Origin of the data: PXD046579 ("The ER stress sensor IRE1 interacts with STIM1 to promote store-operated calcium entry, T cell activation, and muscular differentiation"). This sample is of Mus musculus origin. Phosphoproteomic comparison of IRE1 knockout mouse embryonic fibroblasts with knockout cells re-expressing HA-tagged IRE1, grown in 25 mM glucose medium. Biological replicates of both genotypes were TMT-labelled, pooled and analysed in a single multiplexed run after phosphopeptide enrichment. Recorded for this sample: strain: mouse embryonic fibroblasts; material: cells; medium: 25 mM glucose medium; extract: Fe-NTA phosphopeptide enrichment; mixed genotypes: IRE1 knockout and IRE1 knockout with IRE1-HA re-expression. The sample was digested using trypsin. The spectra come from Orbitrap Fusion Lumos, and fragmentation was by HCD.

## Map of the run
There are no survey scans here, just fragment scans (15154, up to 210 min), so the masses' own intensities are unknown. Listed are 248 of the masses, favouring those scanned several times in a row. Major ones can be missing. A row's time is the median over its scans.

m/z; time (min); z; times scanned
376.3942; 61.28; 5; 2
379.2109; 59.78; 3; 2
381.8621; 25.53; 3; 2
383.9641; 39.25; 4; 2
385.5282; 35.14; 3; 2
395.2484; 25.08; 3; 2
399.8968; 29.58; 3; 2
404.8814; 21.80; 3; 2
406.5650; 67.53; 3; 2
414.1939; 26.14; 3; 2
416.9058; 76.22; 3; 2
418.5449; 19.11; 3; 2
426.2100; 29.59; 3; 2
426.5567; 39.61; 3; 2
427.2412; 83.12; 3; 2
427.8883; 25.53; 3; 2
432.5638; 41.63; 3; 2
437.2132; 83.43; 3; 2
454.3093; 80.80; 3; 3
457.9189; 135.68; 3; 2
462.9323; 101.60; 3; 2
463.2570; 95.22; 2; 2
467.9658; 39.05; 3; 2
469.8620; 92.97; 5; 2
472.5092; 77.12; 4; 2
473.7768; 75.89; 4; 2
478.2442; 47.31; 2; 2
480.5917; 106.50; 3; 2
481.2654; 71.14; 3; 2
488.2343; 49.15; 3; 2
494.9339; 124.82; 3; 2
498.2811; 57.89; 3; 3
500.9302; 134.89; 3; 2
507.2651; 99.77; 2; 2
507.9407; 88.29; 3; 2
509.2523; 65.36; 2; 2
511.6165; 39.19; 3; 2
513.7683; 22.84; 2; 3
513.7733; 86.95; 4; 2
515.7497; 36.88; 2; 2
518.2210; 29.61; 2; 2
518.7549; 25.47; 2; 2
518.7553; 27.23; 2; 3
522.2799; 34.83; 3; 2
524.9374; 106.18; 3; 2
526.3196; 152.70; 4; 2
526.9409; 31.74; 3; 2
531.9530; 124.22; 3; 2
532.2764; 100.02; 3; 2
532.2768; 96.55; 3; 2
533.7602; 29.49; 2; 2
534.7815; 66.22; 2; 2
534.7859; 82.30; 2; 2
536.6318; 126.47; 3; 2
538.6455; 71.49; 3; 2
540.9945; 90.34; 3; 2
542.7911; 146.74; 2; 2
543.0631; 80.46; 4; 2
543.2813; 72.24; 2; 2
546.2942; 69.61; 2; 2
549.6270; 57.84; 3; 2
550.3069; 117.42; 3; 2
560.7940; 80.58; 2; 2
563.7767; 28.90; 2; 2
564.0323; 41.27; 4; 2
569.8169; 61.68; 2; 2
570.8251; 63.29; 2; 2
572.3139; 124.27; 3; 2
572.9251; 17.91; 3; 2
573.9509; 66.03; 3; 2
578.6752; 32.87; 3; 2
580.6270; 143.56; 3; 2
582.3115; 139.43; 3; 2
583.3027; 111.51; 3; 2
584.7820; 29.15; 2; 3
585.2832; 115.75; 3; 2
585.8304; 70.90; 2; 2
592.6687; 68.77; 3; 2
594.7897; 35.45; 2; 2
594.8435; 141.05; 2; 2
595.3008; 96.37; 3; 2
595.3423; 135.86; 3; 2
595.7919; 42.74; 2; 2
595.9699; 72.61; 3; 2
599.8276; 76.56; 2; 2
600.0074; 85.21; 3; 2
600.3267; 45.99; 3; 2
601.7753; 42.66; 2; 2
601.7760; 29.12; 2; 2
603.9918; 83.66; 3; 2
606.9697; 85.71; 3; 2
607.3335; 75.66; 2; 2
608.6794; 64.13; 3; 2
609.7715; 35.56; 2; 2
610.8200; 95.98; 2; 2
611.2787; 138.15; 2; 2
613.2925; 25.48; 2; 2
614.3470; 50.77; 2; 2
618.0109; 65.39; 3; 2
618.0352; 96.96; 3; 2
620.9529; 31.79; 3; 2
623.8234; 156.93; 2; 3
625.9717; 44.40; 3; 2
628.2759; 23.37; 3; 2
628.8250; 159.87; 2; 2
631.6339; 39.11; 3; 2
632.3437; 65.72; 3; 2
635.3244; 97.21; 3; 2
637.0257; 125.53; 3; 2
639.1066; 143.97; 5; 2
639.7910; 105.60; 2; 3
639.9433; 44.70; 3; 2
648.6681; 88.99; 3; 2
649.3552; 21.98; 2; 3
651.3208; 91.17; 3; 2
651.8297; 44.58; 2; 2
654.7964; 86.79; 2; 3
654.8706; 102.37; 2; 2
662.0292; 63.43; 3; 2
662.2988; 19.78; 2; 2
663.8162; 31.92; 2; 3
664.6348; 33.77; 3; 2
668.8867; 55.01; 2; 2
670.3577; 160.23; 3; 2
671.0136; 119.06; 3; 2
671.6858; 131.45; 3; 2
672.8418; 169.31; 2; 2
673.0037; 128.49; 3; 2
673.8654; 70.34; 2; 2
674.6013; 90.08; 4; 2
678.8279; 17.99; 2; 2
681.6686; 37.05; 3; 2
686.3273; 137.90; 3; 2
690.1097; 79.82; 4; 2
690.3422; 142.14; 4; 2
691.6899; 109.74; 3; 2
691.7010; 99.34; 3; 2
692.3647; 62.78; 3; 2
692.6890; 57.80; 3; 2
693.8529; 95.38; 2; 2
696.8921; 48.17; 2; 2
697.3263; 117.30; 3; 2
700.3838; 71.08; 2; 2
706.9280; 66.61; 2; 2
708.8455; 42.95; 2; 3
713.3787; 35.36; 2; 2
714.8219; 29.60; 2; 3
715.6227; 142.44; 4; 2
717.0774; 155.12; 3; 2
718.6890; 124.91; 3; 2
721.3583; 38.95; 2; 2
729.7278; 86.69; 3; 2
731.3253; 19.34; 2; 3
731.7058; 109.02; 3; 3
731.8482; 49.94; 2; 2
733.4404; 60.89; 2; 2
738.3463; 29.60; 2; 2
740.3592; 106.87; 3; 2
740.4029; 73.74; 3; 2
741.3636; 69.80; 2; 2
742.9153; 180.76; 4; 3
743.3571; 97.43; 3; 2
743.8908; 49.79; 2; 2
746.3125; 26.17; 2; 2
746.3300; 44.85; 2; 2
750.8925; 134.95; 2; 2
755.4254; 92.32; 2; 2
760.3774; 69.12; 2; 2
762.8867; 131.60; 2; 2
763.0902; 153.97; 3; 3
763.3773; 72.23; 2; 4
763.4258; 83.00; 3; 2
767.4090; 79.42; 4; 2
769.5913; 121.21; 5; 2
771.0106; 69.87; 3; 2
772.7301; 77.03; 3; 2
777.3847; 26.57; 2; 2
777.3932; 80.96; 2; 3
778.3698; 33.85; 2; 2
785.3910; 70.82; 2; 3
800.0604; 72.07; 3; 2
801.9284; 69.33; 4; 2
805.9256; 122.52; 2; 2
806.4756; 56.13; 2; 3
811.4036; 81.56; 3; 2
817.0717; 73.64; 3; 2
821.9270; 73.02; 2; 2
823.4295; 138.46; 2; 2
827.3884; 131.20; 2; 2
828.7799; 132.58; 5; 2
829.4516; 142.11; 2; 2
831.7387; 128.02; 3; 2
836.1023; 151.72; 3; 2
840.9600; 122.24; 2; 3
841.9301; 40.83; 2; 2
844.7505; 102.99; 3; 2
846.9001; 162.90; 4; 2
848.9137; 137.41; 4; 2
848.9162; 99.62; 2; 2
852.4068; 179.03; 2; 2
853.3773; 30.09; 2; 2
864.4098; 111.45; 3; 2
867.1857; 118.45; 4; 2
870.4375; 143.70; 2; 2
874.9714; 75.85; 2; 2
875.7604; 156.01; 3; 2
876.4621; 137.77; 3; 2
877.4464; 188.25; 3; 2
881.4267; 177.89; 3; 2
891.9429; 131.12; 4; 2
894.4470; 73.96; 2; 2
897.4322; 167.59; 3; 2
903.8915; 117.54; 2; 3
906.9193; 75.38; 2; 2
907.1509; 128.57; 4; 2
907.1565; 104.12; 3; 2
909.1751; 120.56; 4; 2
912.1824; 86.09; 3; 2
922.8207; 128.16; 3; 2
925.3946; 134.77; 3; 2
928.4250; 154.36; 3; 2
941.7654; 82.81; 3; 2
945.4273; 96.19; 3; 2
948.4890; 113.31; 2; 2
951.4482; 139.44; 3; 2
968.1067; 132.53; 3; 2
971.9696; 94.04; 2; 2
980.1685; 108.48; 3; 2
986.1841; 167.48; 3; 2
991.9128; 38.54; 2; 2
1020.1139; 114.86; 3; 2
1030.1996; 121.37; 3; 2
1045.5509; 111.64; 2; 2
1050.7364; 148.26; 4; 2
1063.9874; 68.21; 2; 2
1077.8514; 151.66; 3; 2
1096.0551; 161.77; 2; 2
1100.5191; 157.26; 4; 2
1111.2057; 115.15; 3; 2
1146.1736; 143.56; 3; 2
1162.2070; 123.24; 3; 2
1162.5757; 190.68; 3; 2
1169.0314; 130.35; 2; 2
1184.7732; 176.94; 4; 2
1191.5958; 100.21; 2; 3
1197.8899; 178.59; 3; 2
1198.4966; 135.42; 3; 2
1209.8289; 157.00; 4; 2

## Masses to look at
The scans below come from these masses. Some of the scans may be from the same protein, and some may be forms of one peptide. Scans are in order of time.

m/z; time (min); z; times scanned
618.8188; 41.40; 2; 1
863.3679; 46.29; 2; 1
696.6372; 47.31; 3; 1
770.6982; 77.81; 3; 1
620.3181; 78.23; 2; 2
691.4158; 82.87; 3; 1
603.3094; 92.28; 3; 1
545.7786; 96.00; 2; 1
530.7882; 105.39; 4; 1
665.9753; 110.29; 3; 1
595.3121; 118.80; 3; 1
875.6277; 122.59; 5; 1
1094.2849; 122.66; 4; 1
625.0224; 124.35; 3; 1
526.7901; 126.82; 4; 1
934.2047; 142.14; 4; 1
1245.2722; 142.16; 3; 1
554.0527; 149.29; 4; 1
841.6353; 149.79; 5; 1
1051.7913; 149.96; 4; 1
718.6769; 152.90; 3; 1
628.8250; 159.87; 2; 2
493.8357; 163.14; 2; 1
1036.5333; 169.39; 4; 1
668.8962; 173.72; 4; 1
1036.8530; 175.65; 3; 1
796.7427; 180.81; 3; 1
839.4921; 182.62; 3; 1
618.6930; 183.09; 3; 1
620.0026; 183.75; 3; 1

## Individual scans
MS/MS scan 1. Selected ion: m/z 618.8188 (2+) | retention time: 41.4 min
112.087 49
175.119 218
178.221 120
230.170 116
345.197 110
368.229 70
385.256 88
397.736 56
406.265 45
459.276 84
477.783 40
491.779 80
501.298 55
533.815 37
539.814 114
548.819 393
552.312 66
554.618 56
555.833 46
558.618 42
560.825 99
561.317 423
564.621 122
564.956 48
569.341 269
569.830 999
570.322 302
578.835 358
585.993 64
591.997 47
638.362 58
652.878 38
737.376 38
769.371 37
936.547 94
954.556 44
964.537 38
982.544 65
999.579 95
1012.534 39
Call: [+229.1629]-DRS[+79.9663]PSPLR, 99%
Source protein: Calcium-regulated heat stable protein 1 (Carhsp1, Q9CR86)
Matched peaks: imm R-NH3 112.087 | y1 175.119 | whole tag 230.170 | b1 345.197 | y3-NH3 368.229 | y3 385.256 | y7-H3PO4 2+ 397.736 | b2 501.298 | y5-NH3 552.312 | y5 569.341 | precursor-H3PO4 2+ 569.830 | b3-H3PO4 570.322 | y6-H3PO4 638.362 | b7-H3PO4 964.537

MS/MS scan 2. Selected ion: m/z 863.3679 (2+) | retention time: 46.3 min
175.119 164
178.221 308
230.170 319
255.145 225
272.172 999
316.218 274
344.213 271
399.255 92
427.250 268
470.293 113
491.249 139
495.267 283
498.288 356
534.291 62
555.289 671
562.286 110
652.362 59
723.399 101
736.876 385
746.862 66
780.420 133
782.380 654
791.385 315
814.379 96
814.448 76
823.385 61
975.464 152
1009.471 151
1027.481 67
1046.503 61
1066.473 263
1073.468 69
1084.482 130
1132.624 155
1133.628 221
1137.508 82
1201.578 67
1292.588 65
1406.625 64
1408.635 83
Call: [+229.1629]-NM[+15.9949]APGAGC[+57.0215]S[+79.9663]PGEPR, 90%
Source protein: 182 kDa tankyrase-1-binding protein (Tnks1bp1, P58871)
Matched peaks: y1 175.119 | whole tag 230.170 | y2-NH3 255.145 | y2 272.172 | a1 316.218 | b1 344.213 | b2-CH4SO 427.250 | b2 491.249 | b3-CH4SO 498.288 | a3 534.291 | y5 555.289 | b3 562.286 | b5-CH4SO 652.362 | b6-CH4SO 723.399 | b7-CH4SO 780.420 | precursor-H3PO4 2+ 814.379 | y11-H3PO4 1066.473 | b9-H3PO4 1073.468 | y12-H3PO4 1137.508

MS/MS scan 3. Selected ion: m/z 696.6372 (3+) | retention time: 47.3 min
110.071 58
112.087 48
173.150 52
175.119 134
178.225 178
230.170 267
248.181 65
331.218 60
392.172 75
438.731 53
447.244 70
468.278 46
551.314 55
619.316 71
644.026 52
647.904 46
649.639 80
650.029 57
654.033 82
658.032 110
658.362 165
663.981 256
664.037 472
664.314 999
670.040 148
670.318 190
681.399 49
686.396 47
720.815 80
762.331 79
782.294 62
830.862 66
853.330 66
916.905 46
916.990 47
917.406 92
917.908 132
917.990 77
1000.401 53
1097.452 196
Call: [+229.1629]-THT[+79.9663]GERPFAC[+57.0215]TEC[+57.0215]GR, 99%
Source protein: Zinc finger protein 771 (Znf771, Q8BJ90)
Matched peaks: imm H 110.071 | imm R-NH3 112.087 | y1 175.119 | whole tag 230.170 | b1 331.218 | y3 392.172 | b6-H3PO4 2+ 447.244 | b2 468.278 | b3-H3PO4 551.314 | precursor-H3PO4 3+ 663.981 | y6 782.294 | y7 853.330 | y8 1000.401 | y9 1097.452

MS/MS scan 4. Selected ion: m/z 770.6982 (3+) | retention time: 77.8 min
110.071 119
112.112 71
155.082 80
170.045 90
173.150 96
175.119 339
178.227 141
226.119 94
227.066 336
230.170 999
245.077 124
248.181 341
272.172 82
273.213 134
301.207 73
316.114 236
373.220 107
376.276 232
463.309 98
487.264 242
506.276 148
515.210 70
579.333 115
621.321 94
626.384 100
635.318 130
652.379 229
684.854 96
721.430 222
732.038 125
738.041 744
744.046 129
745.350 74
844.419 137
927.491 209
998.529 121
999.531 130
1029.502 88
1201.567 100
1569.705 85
Call: [+229.1629]-ASRVPSS[+79.9663]DEEVVEEPQSR, 50% or [+229.1629]-ASRVPS[+79.9663]SDEEVVEEPQSR, 40%
Source protein: 182 kDa tankyrase-1-binding protein (Tnks1bp1, P58871)
Matched peaks (best match): y1 175.119 | whole tag 230.170 | a1 273.213 | b1 301.207 | y4 487.264 | b8-H3PO4 2+ 506.276 | b4-NH3 626.384 | b10-H3PO4 2+ 635.318 | b11-H3PO4 2+ 684.854 | precursor-H3PO4 3+ 738.041 | y6 745.350 | y7 844.419 | y10 1201.567 | y14-H3PO4 1569.705

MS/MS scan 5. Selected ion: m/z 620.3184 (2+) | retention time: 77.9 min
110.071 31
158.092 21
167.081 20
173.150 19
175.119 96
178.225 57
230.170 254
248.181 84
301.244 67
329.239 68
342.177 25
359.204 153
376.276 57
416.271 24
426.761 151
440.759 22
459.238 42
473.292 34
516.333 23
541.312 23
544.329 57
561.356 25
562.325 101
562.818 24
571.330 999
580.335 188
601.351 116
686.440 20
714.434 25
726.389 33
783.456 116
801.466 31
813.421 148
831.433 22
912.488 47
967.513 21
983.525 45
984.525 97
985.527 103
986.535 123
Call: [+229.1629]-VSGAGLS[+79.9663]PSR, 99%
Source protein: 182 kDa tankyrase-1-binding protein (Tnks1bp1, P58871)
Matched peaks: y1-NH3 158.092 | y1 175.119 | whole tag 230.170 | a1 301.244 | b1 329.239 | y3-NH3 342.177 | y3 359.204 | b2 416.271 | b3 473.292 | a4 516.333 | y5-H3PO4 541.312 | b4 544.329 | precursor-H3PO4 2+ 571.330 | b5 601.351 | a6 686.440 | b6 714.434 | y8-H3PO4 726.389 | b7-H3PO4 783.456 | y9-H3PO4 813.421

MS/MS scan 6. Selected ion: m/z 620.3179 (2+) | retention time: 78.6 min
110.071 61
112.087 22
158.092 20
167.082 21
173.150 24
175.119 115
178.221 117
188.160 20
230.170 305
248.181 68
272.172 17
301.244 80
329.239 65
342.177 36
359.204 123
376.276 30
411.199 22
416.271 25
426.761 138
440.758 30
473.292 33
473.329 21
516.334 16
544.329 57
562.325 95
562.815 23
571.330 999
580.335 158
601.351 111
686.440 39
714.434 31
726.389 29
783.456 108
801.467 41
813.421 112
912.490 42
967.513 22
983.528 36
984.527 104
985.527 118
The same precursor as scan 5. Shared peaks include scan 5's b1, b2, b3, b4, b5, b6, y1 and y3.
Call: [+229.1629]-VSGAGLS[+79.9663]PSR, 99%
Source protein: 182 kDa tankyrase-1-binding protein (Tnks1bp1, P58871)
Matched peaks: imm R-NH3 112.087 | y1-NH3 158.092 | y1 175.119 | whole tag 230.170 | a1 301.244 | b1 329.239 | y3-NH3 342.177 | y3 359.204 | b2 416.271 | b3 473.292 | a4 516.334 | b4 544.329 | precursor-H3PO4 2+ 571.330 | b5 601.351 | a6 686.440 | b6 714.434 | y8-H3PO4 726.389 | b7-H3PO4 783.456 | y9-H3PO4 813.421

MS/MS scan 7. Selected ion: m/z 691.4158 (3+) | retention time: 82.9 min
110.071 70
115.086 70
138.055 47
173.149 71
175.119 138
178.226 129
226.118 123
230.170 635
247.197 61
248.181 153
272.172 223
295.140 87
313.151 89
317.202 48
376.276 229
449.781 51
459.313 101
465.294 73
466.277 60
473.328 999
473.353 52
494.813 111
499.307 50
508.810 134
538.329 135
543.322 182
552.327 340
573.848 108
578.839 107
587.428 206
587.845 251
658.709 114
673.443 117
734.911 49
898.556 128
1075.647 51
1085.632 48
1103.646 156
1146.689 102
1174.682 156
Call: [+229.1629]-K[+229.1629]PASSSSAPQSIPK[+229.1629], 99%
Source protein: Enhancer of mRNA-decapping protein 3 (Edc3, Q8K2D3)
Matched peaks: int PQ 226.118 | whole tag 230.170 | int PQS-H2O 295.140 | int PQS 313.151 | y1 376.276 | y6 2+ 449.781 | b5 2+ 465.294 | y2 473.328 | b6 2+ 508.810 | b7-H2O 2+ 543.322 | b7 2+ 552.327 | b8-H2O 2+ 578.839 | b1 587.428 | b8 2+ 587.845 | y4 673.443 | b11-H2O 2+ 734.911 | y6 898.556 | a7 1075.647 | b7-H2O 1085.632 | b7 1103.646 | a8 1146.689 | b8 1174.682

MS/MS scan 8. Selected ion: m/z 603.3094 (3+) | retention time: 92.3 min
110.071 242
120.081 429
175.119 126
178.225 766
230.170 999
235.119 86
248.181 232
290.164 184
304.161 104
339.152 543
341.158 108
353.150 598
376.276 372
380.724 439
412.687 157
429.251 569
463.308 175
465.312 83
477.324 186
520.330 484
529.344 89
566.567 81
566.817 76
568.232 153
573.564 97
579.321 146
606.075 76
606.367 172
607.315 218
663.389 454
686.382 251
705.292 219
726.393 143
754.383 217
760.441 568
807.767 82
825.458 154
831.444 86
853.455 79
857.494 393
Call: [+229.1629]-S[+79.9663]GGGHFVPPGETK[+229.1629], 99%
Source protein: 182 kDa tankyrase-1-binding protein (Tnks1bp1, P58871)
Matched peaks: imm H 110.071 | imm F 120.081 | whole tag 230.170 | b5-H3PO4 2+ 304.161 | b5 2+ 353.150 | y1 376.276 | y5 2+ 380.724 | y6 2+ 429.251 | y2 477.324 | b4 568.232 | y3 606.367 | b5-H3PO4 607.315 | y4 663.389 | b5 705.292 | b6-H3PO4 754.383 | y5 760.441 | b7-H3PO4 853.455 | y6 857.494

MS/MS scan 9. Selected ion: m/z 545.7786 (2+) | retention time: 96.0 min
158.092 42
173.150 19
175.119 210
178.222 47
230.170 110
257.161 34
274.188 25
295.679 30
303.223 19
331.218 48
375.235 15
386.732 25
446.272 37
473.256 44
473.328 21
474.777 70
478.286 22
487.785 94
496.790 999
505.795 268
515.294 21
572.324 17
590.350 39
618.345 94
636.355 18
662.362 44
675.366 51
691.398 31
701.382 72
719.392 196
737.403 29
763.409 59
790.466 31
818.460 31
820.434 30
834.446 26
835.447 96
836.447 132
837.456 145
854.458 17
Call: [+229.1629]-TFS[+79.9663]ATVR, 95%
Source protein: Calcium-regulated heat stable protein 1 (Carhsp1, Q9CR86)
Matched peaks: y1-NH3 158.092 | y1 175.119 | whole tag 230.170 | y2-NH3 257.161 | y2 274.188 | a1 303.223 | b1 331.218 | y3 375.235 | y4 446.272 | b2 478.286 | precursor-H3PO4 2+ 496.790 | y5-H3PO4 515.294 | b4-H3PO4 618.345 | y6-H3PO4 662.362 | b5-H3PO4 719.392 | b6-H3PO4 818.460

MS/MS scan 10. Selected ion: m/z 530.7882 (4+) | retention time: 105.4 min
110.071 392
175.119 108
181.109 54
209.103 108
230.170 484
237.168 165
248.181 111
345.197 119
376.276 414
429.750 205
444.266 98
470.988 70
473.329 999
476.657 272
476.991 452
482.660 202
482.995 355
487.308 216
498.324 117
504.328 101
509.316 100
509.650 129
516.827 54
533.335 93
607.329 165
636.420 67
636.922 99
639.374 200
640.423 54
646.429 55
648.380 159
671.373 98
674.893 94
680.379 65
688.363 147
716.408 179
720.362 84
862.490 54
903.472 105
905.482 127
Call: [+229.1629]-TM[+15.9949]LLLSRS[+79.9663]PDAHPK[+229.1629], 45% or [+229.1629]-T[+79.9663]M[+15.9949]LLLSRSPDAHPK[+229.1629], 20% or [+229.1629]-TM[+15.9949]LLLS[+79.9663]RSPDAHPK[+229.1629], 20%
Source protein: Double-stranded RNA-specific adenosine deaminase (Adar, Q99MU3)
Matched peaks (best match): imm H 110.071 | whole tag 230.170 | y2 2+ 237.168 | y1 376.276 | y2 473.329 | b4-CH4SO 640.423 | b10-H3PO4 2+ 671.373 | y11-H3PO4 2+ 716.408 | b10 2+ 720.362

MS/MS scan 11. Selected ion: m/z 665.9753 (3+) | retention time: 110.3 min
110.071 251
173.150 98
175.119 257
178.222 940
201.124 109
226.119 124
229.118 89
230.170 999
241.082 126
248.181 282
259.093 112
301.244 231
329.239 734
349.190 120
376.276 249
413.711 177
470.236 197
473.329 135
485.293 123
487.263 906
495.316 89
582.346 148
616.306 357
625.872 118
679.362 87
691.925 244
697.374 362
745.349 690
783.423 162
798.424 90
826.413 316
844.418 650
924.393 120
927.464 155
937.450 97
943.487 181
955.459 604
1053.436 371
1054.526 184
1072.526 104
Call: [+229.1629]-VPS[+79.9663]SDEEVVEEPQSR, 55% or [+229.1629]-VPSS[+79.9663]DEEVVEEPQSR, 40%
Source protein: 182 kDa tankyrase-1-binding protein (Tnks1bp1, P58871)
Matched peaks (best match): y1 175.119 | int EV-CO 201.124 | int PQ 226.119 | int EV 229.118 | whole tag 230.170 | int EE-H2O 241.082 | int EE 259.093 | a1 301.244 | b1 329.239 | y7-H2O 2+ 413.711 | y4-NH3 470.236 | y4 487.263 | b3-H3PO4 495.316 | b4-H3PO4 582.346 | y5 616.306 | b5-H3PO4 697.374 | y6 745.349 | b6-H3PO4 826.413 | y7 844.418 | b6 924.393 | y8 943.487 | b7-H3PO4 955.459 | b7 1053.436 | b8-H3PO4 1054.526 | y9 1072.526

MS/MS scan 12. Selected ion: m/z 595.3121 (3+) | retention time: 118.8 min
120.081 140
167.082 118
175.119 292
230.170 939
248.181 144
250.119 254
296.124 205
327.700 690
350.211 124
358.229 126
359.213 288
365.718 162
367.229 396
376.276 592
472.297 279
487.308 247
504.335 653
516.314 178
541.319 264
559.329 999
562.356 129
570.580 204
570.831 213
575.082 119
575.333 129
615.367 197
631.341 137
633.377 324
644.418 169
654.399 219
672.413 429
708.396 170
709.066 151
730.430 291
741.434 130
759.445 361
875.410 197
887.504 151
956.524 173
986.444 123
Call: [+229.1629]-ELSISQS[+79.9663]PEQK[+229.1629], 99%
Source protein: Double-stranded RNA-specific adenosine deaminase (Adar, Q99MU3)
Matched peaks: whole tag 230.170 | b1 359.213 | y4 2+ 365.718 | y1 376.276 | b2 472.297 | y2-NH3 487.308 | y2 504.335 | b3-H2O 541.319 | b3 559.329 | y3-H2O 615.367 | y3 633.377 | a4 644.418 | b4-H2O 654.399 | b4 672.413 | y4 730.430 | b5-H2O 741.434 | b5 759.445 | b6 887.504 | b7-H3PO4 956.524

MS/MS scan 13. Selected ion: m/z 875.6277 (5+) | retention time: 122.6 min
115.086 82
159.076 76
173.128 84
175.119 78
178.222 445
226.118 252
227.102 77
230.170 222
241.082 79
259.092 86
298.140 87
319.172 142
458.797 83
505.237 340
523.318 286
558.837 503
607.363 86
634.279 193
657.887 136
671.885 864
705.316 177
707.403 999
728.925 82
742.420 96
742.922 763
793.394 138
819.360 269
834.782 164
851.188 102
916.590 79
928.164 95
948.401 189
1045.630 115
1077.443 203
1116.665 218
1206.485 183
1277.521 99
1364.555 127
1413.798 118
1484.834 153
Call: [+229.1629]-SK[+229.1629]IEEAPEAAPQPSQARPSS[+79.9663]PISLSAEEENAEGEGSR, 55% or [+229.1629]-SK[+229.1629]IEEAPEAAPQPSQARPSSPIS[+79.9663]LSAEEENAEGEGSR, 15% or [+229.1629]-SK[+229.1629]IEEAPEAAPQPS[+79.9663]QARPSSPISLSAEEENAEGEGSR, 15% or [+229.1629]-SK[+229.1629]IEEAPEAAPQPSQARPS[+79.9663]SPISLSAEEENAEGEGSR, 15%
Source protein: SWI/SNF-related matrix-associated actin-dependent regulator of chromatin subfamily A containing DEAD/H box 1 (Smarcad1, Q04692)
Matched peaks (best match): int SA 159.076 | y1 175.119 | int PQ 226.118 | int PE 227.102 | whole tag 230.170 | int EE-H2O 241.082 | int EE 259.092 | int EAP 298.140 | y3 319.172 | b4 2+ 458.797 | y5 505.237 | b5 2+ 523.318 | b6 2+ 558.837 | b7 2+ 607.363 | y6 634.279 | b8 2+ 671.885 | y7 705.316 | b9 2+ 707.403 | b10 2+ 742.922 | y8 819.360 | b4 916.590 | y9 948.401 | b5 1045.630 | y10 1077.443 | b6 1116.665 | y11 1206.485 | y12 1277.521 | y13 1364.555 | b9 1413.798 | b10 1484.834

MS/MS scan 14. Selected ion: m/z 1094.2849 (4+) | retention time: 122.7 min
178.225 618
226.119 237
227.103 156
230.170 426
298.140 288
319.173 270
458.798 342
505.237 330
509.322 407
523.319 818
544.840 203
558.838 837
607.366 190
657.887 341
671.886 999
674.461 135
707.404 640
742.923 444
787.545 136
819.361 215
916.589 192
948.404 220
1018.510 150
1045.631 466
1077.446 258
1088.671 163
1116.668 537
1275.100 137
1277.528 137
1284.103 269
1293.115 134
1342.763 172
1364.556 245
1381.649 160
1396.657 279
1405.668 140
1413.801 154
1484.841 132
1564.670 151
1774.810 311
Call: [+229.1629]-SK[+229.1629]IEEAPEAAPQPSQARPSS[+79.9663]PISLSAEEENAEGEGSR, 70% or [+229.1629]-SK[+229.1629]IEEAPEAAPQPS[+79.9663]QARPSSPISLSAEEENAEGEGSR, 15% or [+229.1629]-SK[+229.1629]IEEAPEAAPQPSQARPS[+79.9663]SPISLSAEEENAEGEGSR, 10%
Source protein: SWI/SNF-related matrix-associated actin-dependent regulator of chromatin subfamily A containing DEAD/H box 1 (Smarcad1, Q04692)
Matched peaks (best match): int PQ 226.119 | int PE 227.103 | whole tag 230.170 | int EAP 298.140 | y3 319.173 | b4 2+ 458.798 | y5 505.237 | b5 2+ 523.319 | b6 2+ 558.838 | b7 2+ 607.366 | b8 2+ 671.886 | b2 674.461 | b9 2+ 707.404 | b10 2+ 742.923 | b3 787.545 | y8 819.361 | b4 916.589 | y9 948.404 | b5 1045.631 | y10 1077.446 | a6 1088.671 | b6 1116.668 | y12 1277.528 | y25-H3PO4 2+ 1284.103 | b8 1342.763 | y13 1364.556 | y27-H3PO4 2+ 1396.657 | b9 1413.801 | b10 1484.841 | y15 1564.670 | y17 1774.810

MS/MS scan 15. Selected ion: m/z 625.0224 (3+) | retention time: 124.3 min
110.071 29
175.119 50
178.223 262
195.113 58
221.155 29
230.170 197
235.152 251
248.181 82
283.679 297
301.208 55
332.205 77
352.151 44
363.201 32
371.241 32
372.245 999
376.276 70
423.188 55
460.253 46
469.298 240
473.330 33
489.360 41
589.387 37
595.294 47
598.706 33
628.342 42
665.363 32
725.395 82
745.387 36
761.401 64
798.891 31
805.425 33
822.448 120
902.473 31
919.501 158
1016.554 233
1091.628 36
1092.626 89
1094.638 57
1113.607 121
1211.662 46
Call: [+229.1629]-AAPPPPPPPPPPLGADR, 99%
Source protein: Serine/threonine-protein phosphatase 2B catalytic subunit beta isoform (Ppp3cb, P48453)
Matched peaks: y1 175.119 | int PP 195.113 | whole tag 230.170 | b1 301.208 | y7 2+ 363.201 | b2 372.245 | y9 2+ 460.253 | b3 469.298 | y6 628.342 | y7 725.395 | y8-NH3 805.425 | y8 822.448 | y9-NH3 902.473 | y9 919.501 | y10 1016.554 | y11 1113.607

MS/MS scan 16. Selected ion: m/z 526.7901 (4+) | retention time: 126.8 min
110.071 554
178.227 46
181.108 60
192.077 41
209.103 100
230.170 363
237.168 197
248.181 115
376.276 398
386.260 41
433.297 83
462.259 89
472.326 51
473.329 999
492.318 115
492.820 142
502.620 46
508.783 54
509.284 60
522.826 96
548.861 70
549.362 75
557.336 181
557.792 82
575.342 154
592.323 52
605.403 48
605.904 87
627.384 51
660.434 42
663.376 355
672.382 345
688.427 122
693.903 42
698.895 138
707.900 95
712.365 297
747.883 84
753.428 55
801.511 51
Call: [+229.1629]-TMLLLSRS[+79.9663]PDAHPK[+229.1629], 95%
Source protein: Double-stranded RNA-specific adenosine deaminase (Adar, Q99MU3)
Matched peaks: imm H 110.071 | int AH-CO 181.108 | int AH 209.103 | whole tag 230.170 | y2 2+ 237.168 | y1 376.276 | b2 462.259 | y2 473.329 | b7 2+ 522.826 | b3-H2O 557.336 | b3 575.342 | a4 660.434 | b10-H3PO4 2+ 663.376 | b4 688.427 | b11-H3PO4 2+ 698.895 | b10 2+ 712.365 | b11 2+ 747.883 | b5 801.511

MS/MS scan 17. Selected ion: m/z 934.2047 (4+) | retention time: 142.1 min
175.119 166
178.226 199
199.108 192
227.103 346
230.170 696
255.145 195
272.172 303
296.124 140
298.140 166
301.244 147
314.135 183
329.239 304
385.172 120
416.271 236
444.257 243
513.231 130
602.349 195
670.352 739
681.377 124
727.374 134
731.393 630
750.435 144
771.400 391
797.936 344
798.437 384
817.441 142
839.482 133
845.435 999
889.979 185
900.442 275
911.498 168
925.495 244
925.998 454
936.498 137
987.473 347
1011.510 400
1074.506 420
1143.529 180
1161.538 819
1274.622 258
Call: [+229.1629]-VSWENPS[+79.9663]PEK[+229.1629]PSAPESAQLSSSETPEATPR, 98%
Source protein: Pleckstrin homology domain-containing family O member 2 (Plekho2, Q8K124)
Matched peaks: y1 175.119 | int TP 199.108 | int PE 227.103 | whole tag 230.170 | y2-NH3 255.145 | y2 272.172 | int PES-H2O 296.124 | int APE 298.140 | a1 301.244 | int PES 314.135 | b1 329.239 | int SAPE 385.172 | b2 416.271 | y4 444.257 | int PESAQ 513.231 | b3 602.349 | y6 670.352 | b4 731.393 | y7 771.400 | b10-H3PO4 2+ 797.936 | b10-H3PO4 2+ 13C 798.437 | a5 817.441 | int PEK[+229.1629]PSA 839.482 | b5 845.435 | b12-H3PO4 2+ 889.979 | y8 900.442 | b13-H3PO4 2+ 925.495 | b13-H3PO4 2+ 13C 925.998 | y9 987.473 | b7-H3PO4 1011.510 | y10 1074.506 | y11-H2O 1143.529 | y11 1161.538 | y12 1274.622

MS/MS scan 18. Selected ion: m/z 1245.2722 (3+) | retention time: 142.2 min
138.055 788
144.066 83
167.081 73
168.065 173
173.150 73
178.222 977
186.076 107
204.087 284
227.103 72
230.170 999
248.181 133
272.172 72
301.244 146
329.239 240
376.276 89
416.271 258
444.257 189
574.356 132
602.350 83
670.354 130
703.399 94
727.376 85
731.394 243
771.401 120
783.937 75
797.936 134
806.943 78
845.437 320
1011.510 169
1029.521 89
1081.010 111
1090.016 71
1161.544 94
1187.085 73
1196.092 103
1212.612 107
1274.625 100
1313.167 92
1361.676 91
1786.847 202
The same neutral mass as scan 17, at another charge and at about the same time. The peaks in common include that scan's b4, b5, y2, y4, y6, y7, y11 and y12.
Call: [+229.1629]-VSWENPS[+79.9663]PEK[+229.1629]PSAPESAQLSSSETPEATPR, 60% or [+229.1629]-VSWENPSPEK[+229.1629]PS[+79.9663]APESAQLSSSETPEATPR, 25% or another sequence or form, 15%
Source protein: Pleckstrin homology domain-containing family O member 2 (Plekho2, Q8K124)
Matched peaks (best match): whole tag 230.170 | y2 272.172 | a1 301.244 | b1 329.239 | b2 416.271 | y4 444.257 | a3 574.356 | b3 602.350 | y6 670.354 | a4 703.399 | b4 731.394 | y7 771.401 | b10-H3PO4 2+ 797.936 | b5 845.437 | b7-H3PO4 1011.510 | y11 1161.544 | precursor-H3PO4 3+ 1212.612 | y12 1274.625 | y23 2+ 1313.167 | y17 1786.847

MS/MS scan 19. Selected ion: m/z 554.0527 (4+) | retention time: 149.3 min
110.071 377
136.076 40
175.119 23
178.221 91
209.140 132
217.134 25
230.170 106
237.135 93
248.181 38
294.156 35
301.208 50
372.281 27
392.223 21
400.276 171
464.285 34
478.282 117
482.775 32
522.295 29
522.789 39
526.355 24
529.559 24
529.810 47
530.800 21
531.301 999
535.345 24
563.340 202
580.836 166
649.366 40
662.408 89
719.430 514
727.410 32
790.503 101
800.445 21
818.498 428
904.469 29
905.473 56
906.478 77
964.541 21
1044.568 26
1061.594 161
Call: [+229.1629]-AVYVGVHVPFS[+79.9663]K[+229.1629]ESR, 50% or [+229.1629]-AVYVGVHVPFSK[+229.1629]ES[+79.9663]R, 45%
Source protein: Isoform 2 of Sodium bicarbonate cotransporter 3 (Slc4a7, Q8BTY2-2) (or a close relative)
Matched peaks (best match): imm H 110.071 | imm Y 136.076 | y1 175.119 | int VH-CO 209.140 | whole tag 230.170 | int VH 237.135 | int GVH 294.156 | b1 301.208 | a2 372.281 | b2 400.276 | b7 2+ 478.282 | y6-H3PO4 2+ 482.775 | precursor-H3PO4 4+ 529.559 | precursor-H3PO4 4+ 13C 529.810 | y7-H3PO4 2+ 531.301 | a3 535.345 | b3 563.340 | y8-H3PO4 2+ 580.836 | y9-H3PO4 2+ 649.366 | b4 662.408 | b5 719.430 | y11-H3PO4 2+ 727.410 | a6 790.503 | b6 818.498 | y6-H3PO4 964.541 | y7-H3PO4 1061.594

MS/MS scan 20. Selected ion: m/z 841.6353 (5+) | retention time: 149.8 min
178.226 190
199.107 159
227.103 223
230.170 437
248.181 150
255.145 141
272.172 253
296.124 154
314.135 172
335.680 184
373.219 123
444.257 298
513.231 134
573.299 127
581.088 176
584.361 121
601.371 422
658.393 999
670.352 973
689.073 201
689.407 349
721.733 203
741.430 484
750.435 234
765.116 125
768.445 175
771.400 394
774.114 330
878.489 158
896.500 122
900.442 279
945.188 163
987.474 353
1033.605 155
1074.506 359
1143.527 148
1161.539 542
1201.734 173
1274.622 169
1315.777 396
Compared with scan 17, this peptide measures about 470.35 Da heavier. Shared peaks include scan 17's y4, y6, y7, y8, y9, y10, y11 and y12. Moved by the same mass: scan 17's b4 to 1201.734 (b6 here), b5 to 1315.777 (b7 here).
Call: [+229.1629]-LK[+229.1629]VSWENPS[+79.9663]PEK[+229.1629]PSAPESAQLSSSETPEATPR, 55% or [+229.1629]-LK[+229.1629]VSWENPSPEK[+229.1629]PSAPES[+79.9663]AQLSSSETPEATPR, 15% or [+229.1629]-LK[+229.1629]VSWENPSPEK[+229.1629]PS[+79.9663]APESAQLSSSETPEATPR, 15%
Source protein: Pleckstrin homology domain-containing family O member 2 (Plekho2, Q8K124)
Matched peaks (best match): int TP 199.107 | int PE 227.103 | whole tag 230.170 | y2-NH3 255.145 | y2 272.172 | int PES-H2O 296.124 | int PES 314.135 | y6 2+ 335.680 | y3 373.219 | y4 444.257 | int PESAQ 513.231 | y5 573.299 | int PEK[+229.1629] 584.361 | b6 2+ 601.371 | b7 2+ 658.393 | y6 670.352 | b12 3+ 721.733 | b9-H3PO4 2+ 741.430 | int PEK[+229.1629]PS 768.445 | y7 771.400 | y8 900.442 | y9 987.474 | y10 1074.506 | y11-H2O 1143.527 | y11 1161.539 | b6 1201.734 | y12 1274.622 | b7 1315.777

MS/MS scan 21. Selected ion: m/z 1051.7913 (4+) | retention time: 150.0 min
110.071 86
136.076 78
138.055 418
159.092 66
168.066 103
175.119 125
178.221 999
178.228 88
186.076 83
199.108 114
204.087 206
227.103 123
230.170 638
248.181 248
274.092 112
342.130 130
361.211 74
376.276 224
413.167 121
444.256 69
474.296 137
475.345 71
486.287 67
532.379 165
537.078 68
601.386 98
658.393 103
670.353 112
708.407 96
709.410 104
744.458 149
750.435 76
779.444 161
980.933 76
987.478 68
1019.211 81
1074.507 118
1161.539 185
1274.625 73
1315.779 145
Call: [+229.1629]-LK[+229.1629]VSWENPSPEK[+229.1629]PSAPES[+79.9663]AQLSSSETPEATPR, 35% or [+229.1629]-LK[+229.1629]VSWENPSPEK[+229.1629]PS[+79.9663]APESAQLSSSETPEATPR, 30% or [+229.1629]-LK[+229.1629]VSWENPS[+79.9663]PEK[+229.1629]PSAPESAQLSSSETPEATPR, 20%
Source protein: Pleckstrin homology domain-containing family O member 2 (Plekho2, Q8K124)
Matched peaks (best match): imm W 159.092 | y1 175.119 | whole tag 230.170 | y4 444.256 | b7 2+ 658.393 | y6 670.353 | b9 2+ 750.435 | y9 987.478 | y10 1074.507 | y11 1161.539 | y12 1274.625 | b7 1315.779

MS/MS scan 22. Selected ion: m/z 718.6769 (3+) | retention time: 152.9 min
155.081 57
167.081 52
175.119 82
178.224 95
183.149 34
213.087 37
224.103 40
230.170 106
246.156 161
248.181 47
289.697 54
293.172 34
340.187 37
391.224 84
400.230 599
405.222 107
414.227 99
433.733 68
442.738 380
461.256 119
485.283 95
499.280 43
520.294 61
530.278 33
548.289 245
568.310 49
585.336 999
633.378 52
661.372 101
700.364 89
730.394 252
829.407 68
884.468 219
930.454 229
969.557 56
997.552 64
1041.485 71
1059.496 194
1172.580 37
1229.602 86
Call: [+229.1629]-SSGSLS[+79.9663]PGLETEDPLEAR, 99%
Source protein: 182 kDa tankyrase-1-binding protein (Tnks1bp1, P58871)
Matched peaks: int PG 155.081 | y1 175.119 | int DP 213.087 | whole tag 230.170 | y2 246.156 | y5 2+ 293.172 | int PLE 340.187 | b3 461.256 | a4 520.294 | b4-H2O 530.278 | b4 548.289 | y5-NH3 568.310 | y5 585.336 | a5 633.378 | b5 661.372 | y6 700.364 | b6-H3PO4 730.394 | y7 829.407 | b8-H3PO4 884.468 | y8 930.454 | b9-H3PO4 997.552 | y9-H2O 1041.485 | y9 1059.496 | y10 1172.580 | y11 1229.602

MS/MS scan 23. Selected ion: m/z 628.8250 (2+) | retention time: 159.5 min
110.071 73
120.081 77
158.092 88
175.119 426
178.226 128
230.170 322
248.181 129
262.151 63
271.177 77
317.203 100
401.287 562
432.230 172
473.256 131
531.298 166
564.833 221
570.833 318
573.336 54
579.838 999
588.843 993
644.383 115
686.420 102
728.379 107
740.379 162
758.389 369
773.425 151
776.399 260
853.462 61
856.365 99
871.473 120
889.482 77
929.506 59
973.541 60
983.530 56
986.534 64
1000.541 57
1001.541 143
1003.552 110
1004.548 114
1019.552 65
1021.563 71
Call: [+229.1629]-SSS[+79.9663]LGDLLR, 50% or [+229.1629]-SS[+79.9663]SLGDLLR, 45%
Source protein: Pleckstrin homology domain-containing family O member 2 (Plekho2, Q8K124)
Matched peaks (best match): y1-NH3 158.092 | y1 175.119 | whole tag 230.170 | y2-NH3 271.177 | b1 317.203 | y3 401.287 | b3-H3PO4 473.256 | y5 573.336 | precursor-H3PO4 2+ 579.838 | y6 686.420 | b6-H3PO4 758.389 | b6 856.365 | b7-H3PO4 871.473

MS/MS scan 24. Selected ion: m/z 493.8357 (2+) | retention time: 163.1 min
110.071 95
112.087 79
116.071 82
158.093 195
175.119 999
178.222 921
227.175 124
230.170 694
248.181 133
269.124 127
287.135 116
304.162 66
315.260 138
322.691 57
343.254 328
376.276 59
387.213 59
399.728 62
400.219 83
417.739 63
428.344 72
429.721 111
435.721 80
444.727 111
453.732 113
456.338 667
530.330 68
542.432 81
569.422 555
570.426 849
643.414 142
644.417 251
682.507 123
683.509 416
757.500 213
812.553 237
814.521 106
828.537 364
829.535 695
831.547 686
Call: no peptide assigned

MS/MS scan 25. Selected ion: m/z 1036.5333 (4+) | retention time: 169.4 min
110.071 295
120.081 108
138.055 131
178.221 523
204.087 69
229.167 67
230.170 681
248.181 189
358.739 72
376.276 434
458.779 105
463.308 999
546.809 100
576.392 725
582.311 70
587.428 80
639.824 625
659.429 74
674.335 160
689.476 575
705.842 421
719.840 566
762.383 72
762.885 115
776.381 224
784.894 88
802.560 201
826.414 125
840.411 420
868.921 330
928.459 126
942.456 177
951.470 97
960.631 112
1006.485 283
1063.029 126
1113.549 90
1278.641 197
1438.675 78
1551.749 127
Call: [+229.1629]-K[+229.1629]EAESC[+57.0215]DC[+57.0215]LQGFQLTHSLGGGTGSGM[+15.9949]GTLLISK[+229.1629], 99%
Source protein: Tubulin beta-4B chain (Tubb4b, P68372) (or a close relative)
Matched peaks: imm H 110.071 | imm F 120.081 | whole tag 230.170 | b2 2+ 358.739 | y1 376.276 | b4 2+ 458.779 | y2 463.308 | y3 576.392 | b6 2+ 582.311 | b1 587.428 | b7 2+ 639.824 | y4 689.476 | b8 2+ 719.840 | b9 2+ 776.381 | y5 802.560 | b10 2+ 840.411 | b11 2+ 868.921 | b12 2+ 942.456 | y7 960.631 | b13 2+ 1006.485 | b14 2+ 1063.029 | b15 2+ 1113.549 | b7 1278.641 | b8 1438.675 | b9 1551.749

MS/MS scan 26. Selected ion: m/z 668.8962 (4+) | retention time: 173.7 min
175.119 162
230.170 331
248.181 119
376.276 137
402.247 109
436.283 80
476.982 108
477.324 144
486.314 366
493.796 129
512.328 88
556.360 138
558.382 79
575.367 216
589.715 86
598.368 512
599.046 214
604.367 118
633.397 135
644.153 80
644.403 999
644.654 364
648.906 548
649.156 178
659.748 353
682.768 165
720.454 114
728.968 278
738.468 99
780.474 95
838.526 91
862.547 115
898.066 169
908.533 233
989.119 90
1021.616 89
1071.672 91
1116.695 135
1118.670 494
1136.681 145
Call: [+229.1629]-RTPTTLSIK[+229.1629]PLGAIS[+79.9663]PVLNR, 99%
Source protein: PDZ domain-containing protein 8 (Pdzd8, B9EJ80)
Matched peaks: y1 175.119 | whole tag 230.170 | y3 402.247 | b9 3+ 486.314 | b7 2+ 493.796 | b11 3+ 556.360 | int SIK[+229.1629] 558.382 | b12 3+ 575.367 | y5 598.368 | b13 3+ 599.046 | precursor-H3PO4 4+ 644.403 | precursor-H3PO4 4+ 13C 644.654 | b9-NH3 2+ 720.454 | b9 2+ 728.968 | y12-H3PO4 2+ 738.468 | y7-H3PO4 780.474 | y14-H3PO4 2+ 838.526 | b12 2+ 862.547 | b13 2+ 898.066 | y9-H3PO4 908.533 | b15-H3PO4 2+ 989.119 | y10-H3PO4 1021.616 | y11-H3PO4 1118.670

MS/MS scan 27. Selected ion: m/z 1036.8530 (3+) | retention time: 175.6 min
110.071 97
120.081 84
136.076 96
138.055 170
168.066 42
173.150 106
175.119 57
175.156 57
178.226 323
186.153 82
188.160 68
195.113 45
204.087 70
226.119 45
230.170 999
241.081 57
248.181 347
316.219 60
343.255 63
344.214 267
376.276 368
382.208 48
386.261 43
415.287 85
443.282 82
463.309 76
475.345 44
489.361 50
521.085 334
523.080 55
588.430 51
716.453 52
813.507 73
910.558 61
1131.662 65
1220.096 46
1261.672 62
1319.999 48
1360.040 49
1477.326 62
Call: [+229.1629]-NVPPGLDEYNPFSDSRT[+79.9663]PPPGSVK[+229.1629], 30% or [+229.1629]-NVPPGLDEYNPFSDS[+79.9663]RTPPPGSVK[+229.1629], 20% or [+229.1629]-NVPPGLDEYNPFS[+79.9663]DSRTPPPGSVK[+229.1629], 20% or [+229.1629]-NVPPGLDEY[+79.9663]NPFSDSRTPPPGSVK[+229.1629], 20%
Source protein: Secretory carrier-associated membrane protein 1 (Scamp1, Q8K021)
Matched peaks (best match): imm F 120.081 | imm Y 136.076 | whole tag 230.170 | a1 316.219 | b1 344.214 | y1 376.276 | a2 415.287 | b2 443.282 | y2 475.345 | y5 716.453 | y6 813.507 | y7 910.558

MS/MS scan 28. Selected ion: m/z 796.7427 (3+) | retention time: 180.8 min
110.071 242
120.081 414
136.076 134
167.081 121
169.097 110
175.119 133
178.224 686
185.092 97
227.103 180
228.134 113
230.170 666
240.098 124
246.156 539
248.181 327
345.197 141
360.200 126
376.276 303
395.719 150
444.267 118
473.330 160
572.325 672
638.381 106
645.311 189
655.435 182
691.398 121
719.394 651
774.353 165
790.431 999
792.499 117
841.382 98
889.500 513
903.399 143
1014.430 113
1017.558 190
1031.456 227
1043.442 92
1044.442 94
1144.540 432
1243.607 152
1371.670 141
Call: [+229.1629]-DVQFAVQQVLQEEHFDAR, 99%
Source protein: Acylamino-acid-releasing enzyme (Apeh, Q8R146)
Matched peaks: imm H 110.071 | imm F 120.081 | y1 175.119 | int VQ 228.134 | whole tag 230.170 | y2 246.156 | b1 345.197 | b2 444.267 | b3 572.325 | y5 645.311 | a4 691.398 | b4 719.394 | y6 774.353 | b5 790.431 | b6 889.500 | y7 903.399 | y8-NH3 1014.430 | b7 1017.558 | y8 1031.456 | y9 1144.540 | y10 1243.607 | y11 1371.670

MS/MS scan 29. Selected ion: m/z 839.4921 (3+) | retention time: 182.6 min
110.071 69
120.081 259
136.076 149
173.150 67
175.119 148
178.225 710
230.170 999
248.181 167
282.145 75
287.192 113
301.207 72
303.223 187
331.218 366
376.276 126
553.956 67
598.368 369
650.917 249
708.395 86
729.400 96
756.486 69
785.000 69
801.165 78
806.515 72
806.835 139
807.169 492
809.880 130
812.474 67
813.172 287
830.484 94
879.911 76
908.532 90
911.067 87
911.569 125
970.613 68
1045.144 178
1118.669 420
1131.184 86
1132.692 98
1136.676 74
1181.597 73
Against scan 26, this peptide measures about 156.10 Da lighter. Recurring here: that scan's y1 and y5. Moved by the same mass, divided by the ion's charge: scan 26's b9 2+ to 650.917 (b8 2+ here).
Call: [+229.1629]-TPTTLSIK[+229.1629]PLGAIS[+79.9663]PVLNR, 90%
Source protein: PDZ domain-containing protein 8 (Pdzd8, B9EJ80)
Matched peaks: y1 175.119 | whole tag 230.170 | a1 303.223 | b1 331.218 | y5 598.368 | b8 2+ 650.917 | precursor-H3PO4 3+ 806.835 | b6-H2O 812.474 | b6 830.484 | y9-H3PO4 908.532 | b14-H3PO4 2+ 911.067 | b14-H3PO4 2+ 13C 911.569 | y11-H3PO4 1118.669

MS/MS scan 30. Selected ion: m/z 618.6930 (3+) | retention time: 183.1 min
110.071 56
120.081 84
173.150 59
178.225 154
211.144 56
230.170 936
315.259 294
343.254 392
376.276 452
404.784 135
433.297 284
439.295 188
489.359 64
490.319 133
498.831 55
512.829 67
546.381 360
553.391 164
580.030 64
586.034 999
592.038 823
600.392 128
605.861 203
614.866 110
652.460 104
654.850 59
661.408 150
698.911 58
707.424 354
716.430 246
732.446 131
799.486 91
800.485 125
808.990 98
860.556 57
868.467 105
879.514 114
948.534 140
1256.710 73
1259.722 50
Call: [+229.1629]-IPLVRS[+79.9663]FADIGK[+229.1629], 85% or [+229.1629]-IPIVRS[+79.9663]FADIGK[+229.1629], 10%
Source protein: Isoform 2 of Sodium bicarbonate cotransporter 3 (Slc4a7, Q8BTY2-2) (or a close relative)
Matched peaks (best match): imm F 120.081 | int PL 211.144 | whole tag 230.170 | a1 315.259 | b1 343.254 | y1 376.276 | b5 2+ 404.784 | y2 433.297 | b6-H3PO4 2+ 439.295 | b7-H3PO4 2+ 512.829 | y3 546.381 | b3 553.391 | precursor-H3PO4 3+ 586.034 | b9-H3PO4 2+ 605.861 | b4 652.460 | b9 2+ 654.850 | y4 661.408 | y11-H3PO4 2+ 707.424 | y5 732.446 | y6 879.514 | y7-H3PO4 948.534

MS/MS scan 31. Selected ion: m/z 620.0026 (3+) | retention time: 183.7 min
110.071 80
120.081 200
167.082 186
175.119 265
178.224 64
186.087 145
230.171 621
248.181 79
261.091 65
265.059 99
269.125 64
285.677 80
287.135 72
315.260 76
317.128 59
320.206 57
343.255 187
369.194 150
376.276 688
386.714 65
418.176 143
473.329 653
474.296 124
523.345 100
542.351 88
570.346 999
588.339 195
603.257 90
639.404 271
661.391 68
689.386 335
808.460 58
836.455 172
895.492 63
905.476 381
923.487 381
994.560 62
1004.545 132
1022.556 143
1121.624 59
Call: [+229.1629]-IMNTFSVVPS[+79.9663]PK[+229.1629], 99%
Source protein: Tubulin beta-4B chain (Tubb4b, P68372) (or a close relative)
Matched peaks: imm F 120.081 | whole tag 230.171 | int PS[+79.9663] 265.059 | a1 315.260 | y4-H3PO4 2+ 320.206 | b1 343.255 | y4 2+ 369.194 | y1 376.276 | y2 473.329 | b2 474.296 | y3-H3PO4 542.351 | b3 588.339 | y4-H3PO4 639.404 | a4 661.391 | b4 689.386 | a5 808.460 | b5 836.455 | a6 895.492 | b6-H2O 905.476 | b6 923.487 | a7 994.560 | b7-H2O 1004.545 | b7 1022.556 | b8 1121.624

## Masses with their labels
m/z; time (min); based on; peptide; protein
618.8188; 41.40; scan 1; [+229.1629]-DRS[+79.9663]PSPLR; Carhsp1
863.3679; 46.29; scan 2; [+229.1629]-NM[+15.9949]APGAGC[+57.0215]S[+79.9663]PGEPR; Tnks1bp1
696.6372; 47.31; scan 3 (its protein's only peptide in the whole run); [+229.1629]-THT[+79.9663]GERPFAC[+57.0215]TEC[+57.0215]GR; Znf771 (rests on one peptide)
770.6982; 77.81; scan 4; [+229.1629]-ASRVPSS[+79.9663]DEEVVEEPQSR (site uncertain); Tnks1bp1
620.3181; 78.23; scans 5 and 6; [+229.1629]-VSGAGLS[+79.9663]PSR; Tnks1bp1
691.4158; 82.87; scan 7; [+229.1629]-K[+229.1629]PASSSSAPQSIPK[+229.1629]; Edc3
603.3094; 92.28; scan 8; [+229.1629]-S[+79.9663]GGGHFVPPGETK[+229.1629]; Tnks1bp1
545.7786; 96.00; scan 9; [+229.1629]-TFS[+79.9663]ATVR; Carhsp1
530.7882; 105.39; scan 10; [+229.1629]-TM[+15.9949]LLLSRS[+79.9663]PDAHPK[+229.1629] (site uncertain); Adar
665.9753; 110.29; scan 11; [+229.1629]-VPS[+79.9663]SDEEVVEEPQSR (site uncertain); Tnks1bp1
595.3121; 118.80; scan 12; [+229.1629]-ELSISQS[+79.9663]PEQK[+229.1629]; Adar
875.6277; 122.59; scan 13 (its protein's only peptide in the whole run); [+229.1629]-SK[+229.1629]IEEAPEAAPQPSQARPSS[+79.9663]PISLSAEEENAEGEGSR (site uncertain); Smarcad1 (rests on one peptide)
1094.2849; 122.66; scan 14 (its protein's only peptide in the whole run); [+229.1629]-SK[+229.1629]IEEAPEAAPQPSQARPSS[+79.9663]PISLSAEEENAEGEGSR (site uncertain); Smarcad1 (rests on one peptide)
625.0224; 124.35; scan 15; [+229.1629]-AAPPPPPPPPPPLGADR; Ppp3cb
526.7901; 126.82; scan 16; [+229.1629]-TMLLLSRS[+79.9663]PDAHPK[+229.1629]; Adar
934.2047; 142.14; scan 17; [+229.1629]-VSWENPS[+79.9663]PEK[+229.1629]PSAPESAQLSSSETPEATPR; Plekho2
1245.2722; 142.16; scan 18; [+229.1629]-VSWENPS[+79.9663]PEK[+229.1629]PSAPESAQLSSSETPEATPR (site uncertain); Plekho2
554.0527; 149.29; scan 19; [+229.1629]-AVYVGVHVPFS[+79.9663]K[+229.1629]ESR (site uncertain); Slc4a7 (or a close relative)
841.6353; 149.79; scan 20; [+229.1629]-LK[+229.1629]VSWENPS[+79.9663]PEK[+229.1629]PSAPESAQLSSSETPEATPR (site uncertain); Plekho2
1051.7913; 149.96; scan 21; [+229.1629]-LK[+229.1629]VSWENPSPEK[+229.1629]PSAPES[+79.9663]AQLSSSETPEATPR (site uncertain); Plekho2
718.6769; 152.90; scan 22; [+229.1629]-SSGSLS[+79.9663]PGLETEDPLEAR; Tnks1bp1
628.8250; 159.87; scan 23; [+229.1629]-SSS[+79.9663]LGDLLR (site uncertain); Plekho2
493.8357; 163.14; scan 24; unlabelled; -
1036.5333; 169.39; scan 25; [+229.1629]-K[+229.1629]EAESC[+57.0215]DC[+57.0215]LQGFQLTHSLGGGTGSGM[+15.9949]GTLLISK[+229.1629]; Tubb4b (or a close relative)
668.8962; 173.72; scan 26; [+229.1629]-RTPTTLSIK[+229.1629]PLGAIS[+79.9663]PVLNR; Pdzd8
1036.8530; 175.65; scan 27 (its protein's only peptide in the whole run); [+229.1629]-NVPPGLDEYNPFSDSRT[+79.9663]PPPGSVK[+229.1629] (site uncertain); Scamp1 (rests on one peptide)
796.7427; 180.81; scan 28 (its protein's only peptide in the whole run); [+229.1629]-DVQFAVQQVLQEEHFDAR; Apeh (rests on one peptide)
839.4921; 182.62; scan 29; [+229.1629]-TPTTLSIK[+229.1629]PLGAIS[+79.9663]PVLNR; Pdzd8
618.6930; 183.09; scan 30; [+229.1629]-IPLVRS[+79.9663]FADIGK[+229.1629]; Slc4a7 (or a close relative)
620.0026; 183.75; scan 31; [+229.1629]-IMNTFSVVPS[+79.9663]PK[+229.1629]; Tubb4b (or a close relative)

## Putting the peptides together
- Scans 1 and 9: 2 peptides of Calcium-regulated heat stable protein 1 (Carhsp1, Q9CR86). These scans cover residues 29-36 and 51-57 of its 148 residues.
- Scans 2, 4, 5, 6, 8, 11 and 22: 6 peptides of 182 kDa tankyrase-1-binding protein (Tnks1bp1, P58871). These scans cover residues 1125-1134, 1136-1148, 1282-1295, 1370-1387 and 1606-1623 of its 1720 residues.
- Scans 10, 12 and 16: 2 peptides of Double-stranded RNA-specific adenosine deaminase (Adar, Q99MU3). These scans cover residues 134-144 and 767-780 of its 1178 residues.
- Scans 17, 18, 20, 21 and 23: 3 peptides of Pleckstrin homology domain-containing family O member 2 (Plekho2, Q8K124). These scans cover residues 271-302 and 393-401 of its 495 residues.
- Scans 19 and 30: 2 peptides of Isoform 2 of Sodium bicarbonate cotransporter 3 (Slc4a7, Q8BTY2-2). These scans cover residues 47-61 and 233-244 of its 936 residues. Each could also come from a close relative.
- Scans 25 and 31: 2 peptides of Tubulin beta-4B chain (Tubb4b, P68372). These scans cover residues 122-154 and 163-174 of its 445 residues. Each could also come from a close relative.
- Scans 26 and 29: 2 peptides of PDZ domain-containing protein 8 (Pdzd8, B9EJ80). These scans cover residues 518-537 of its 1147 residues.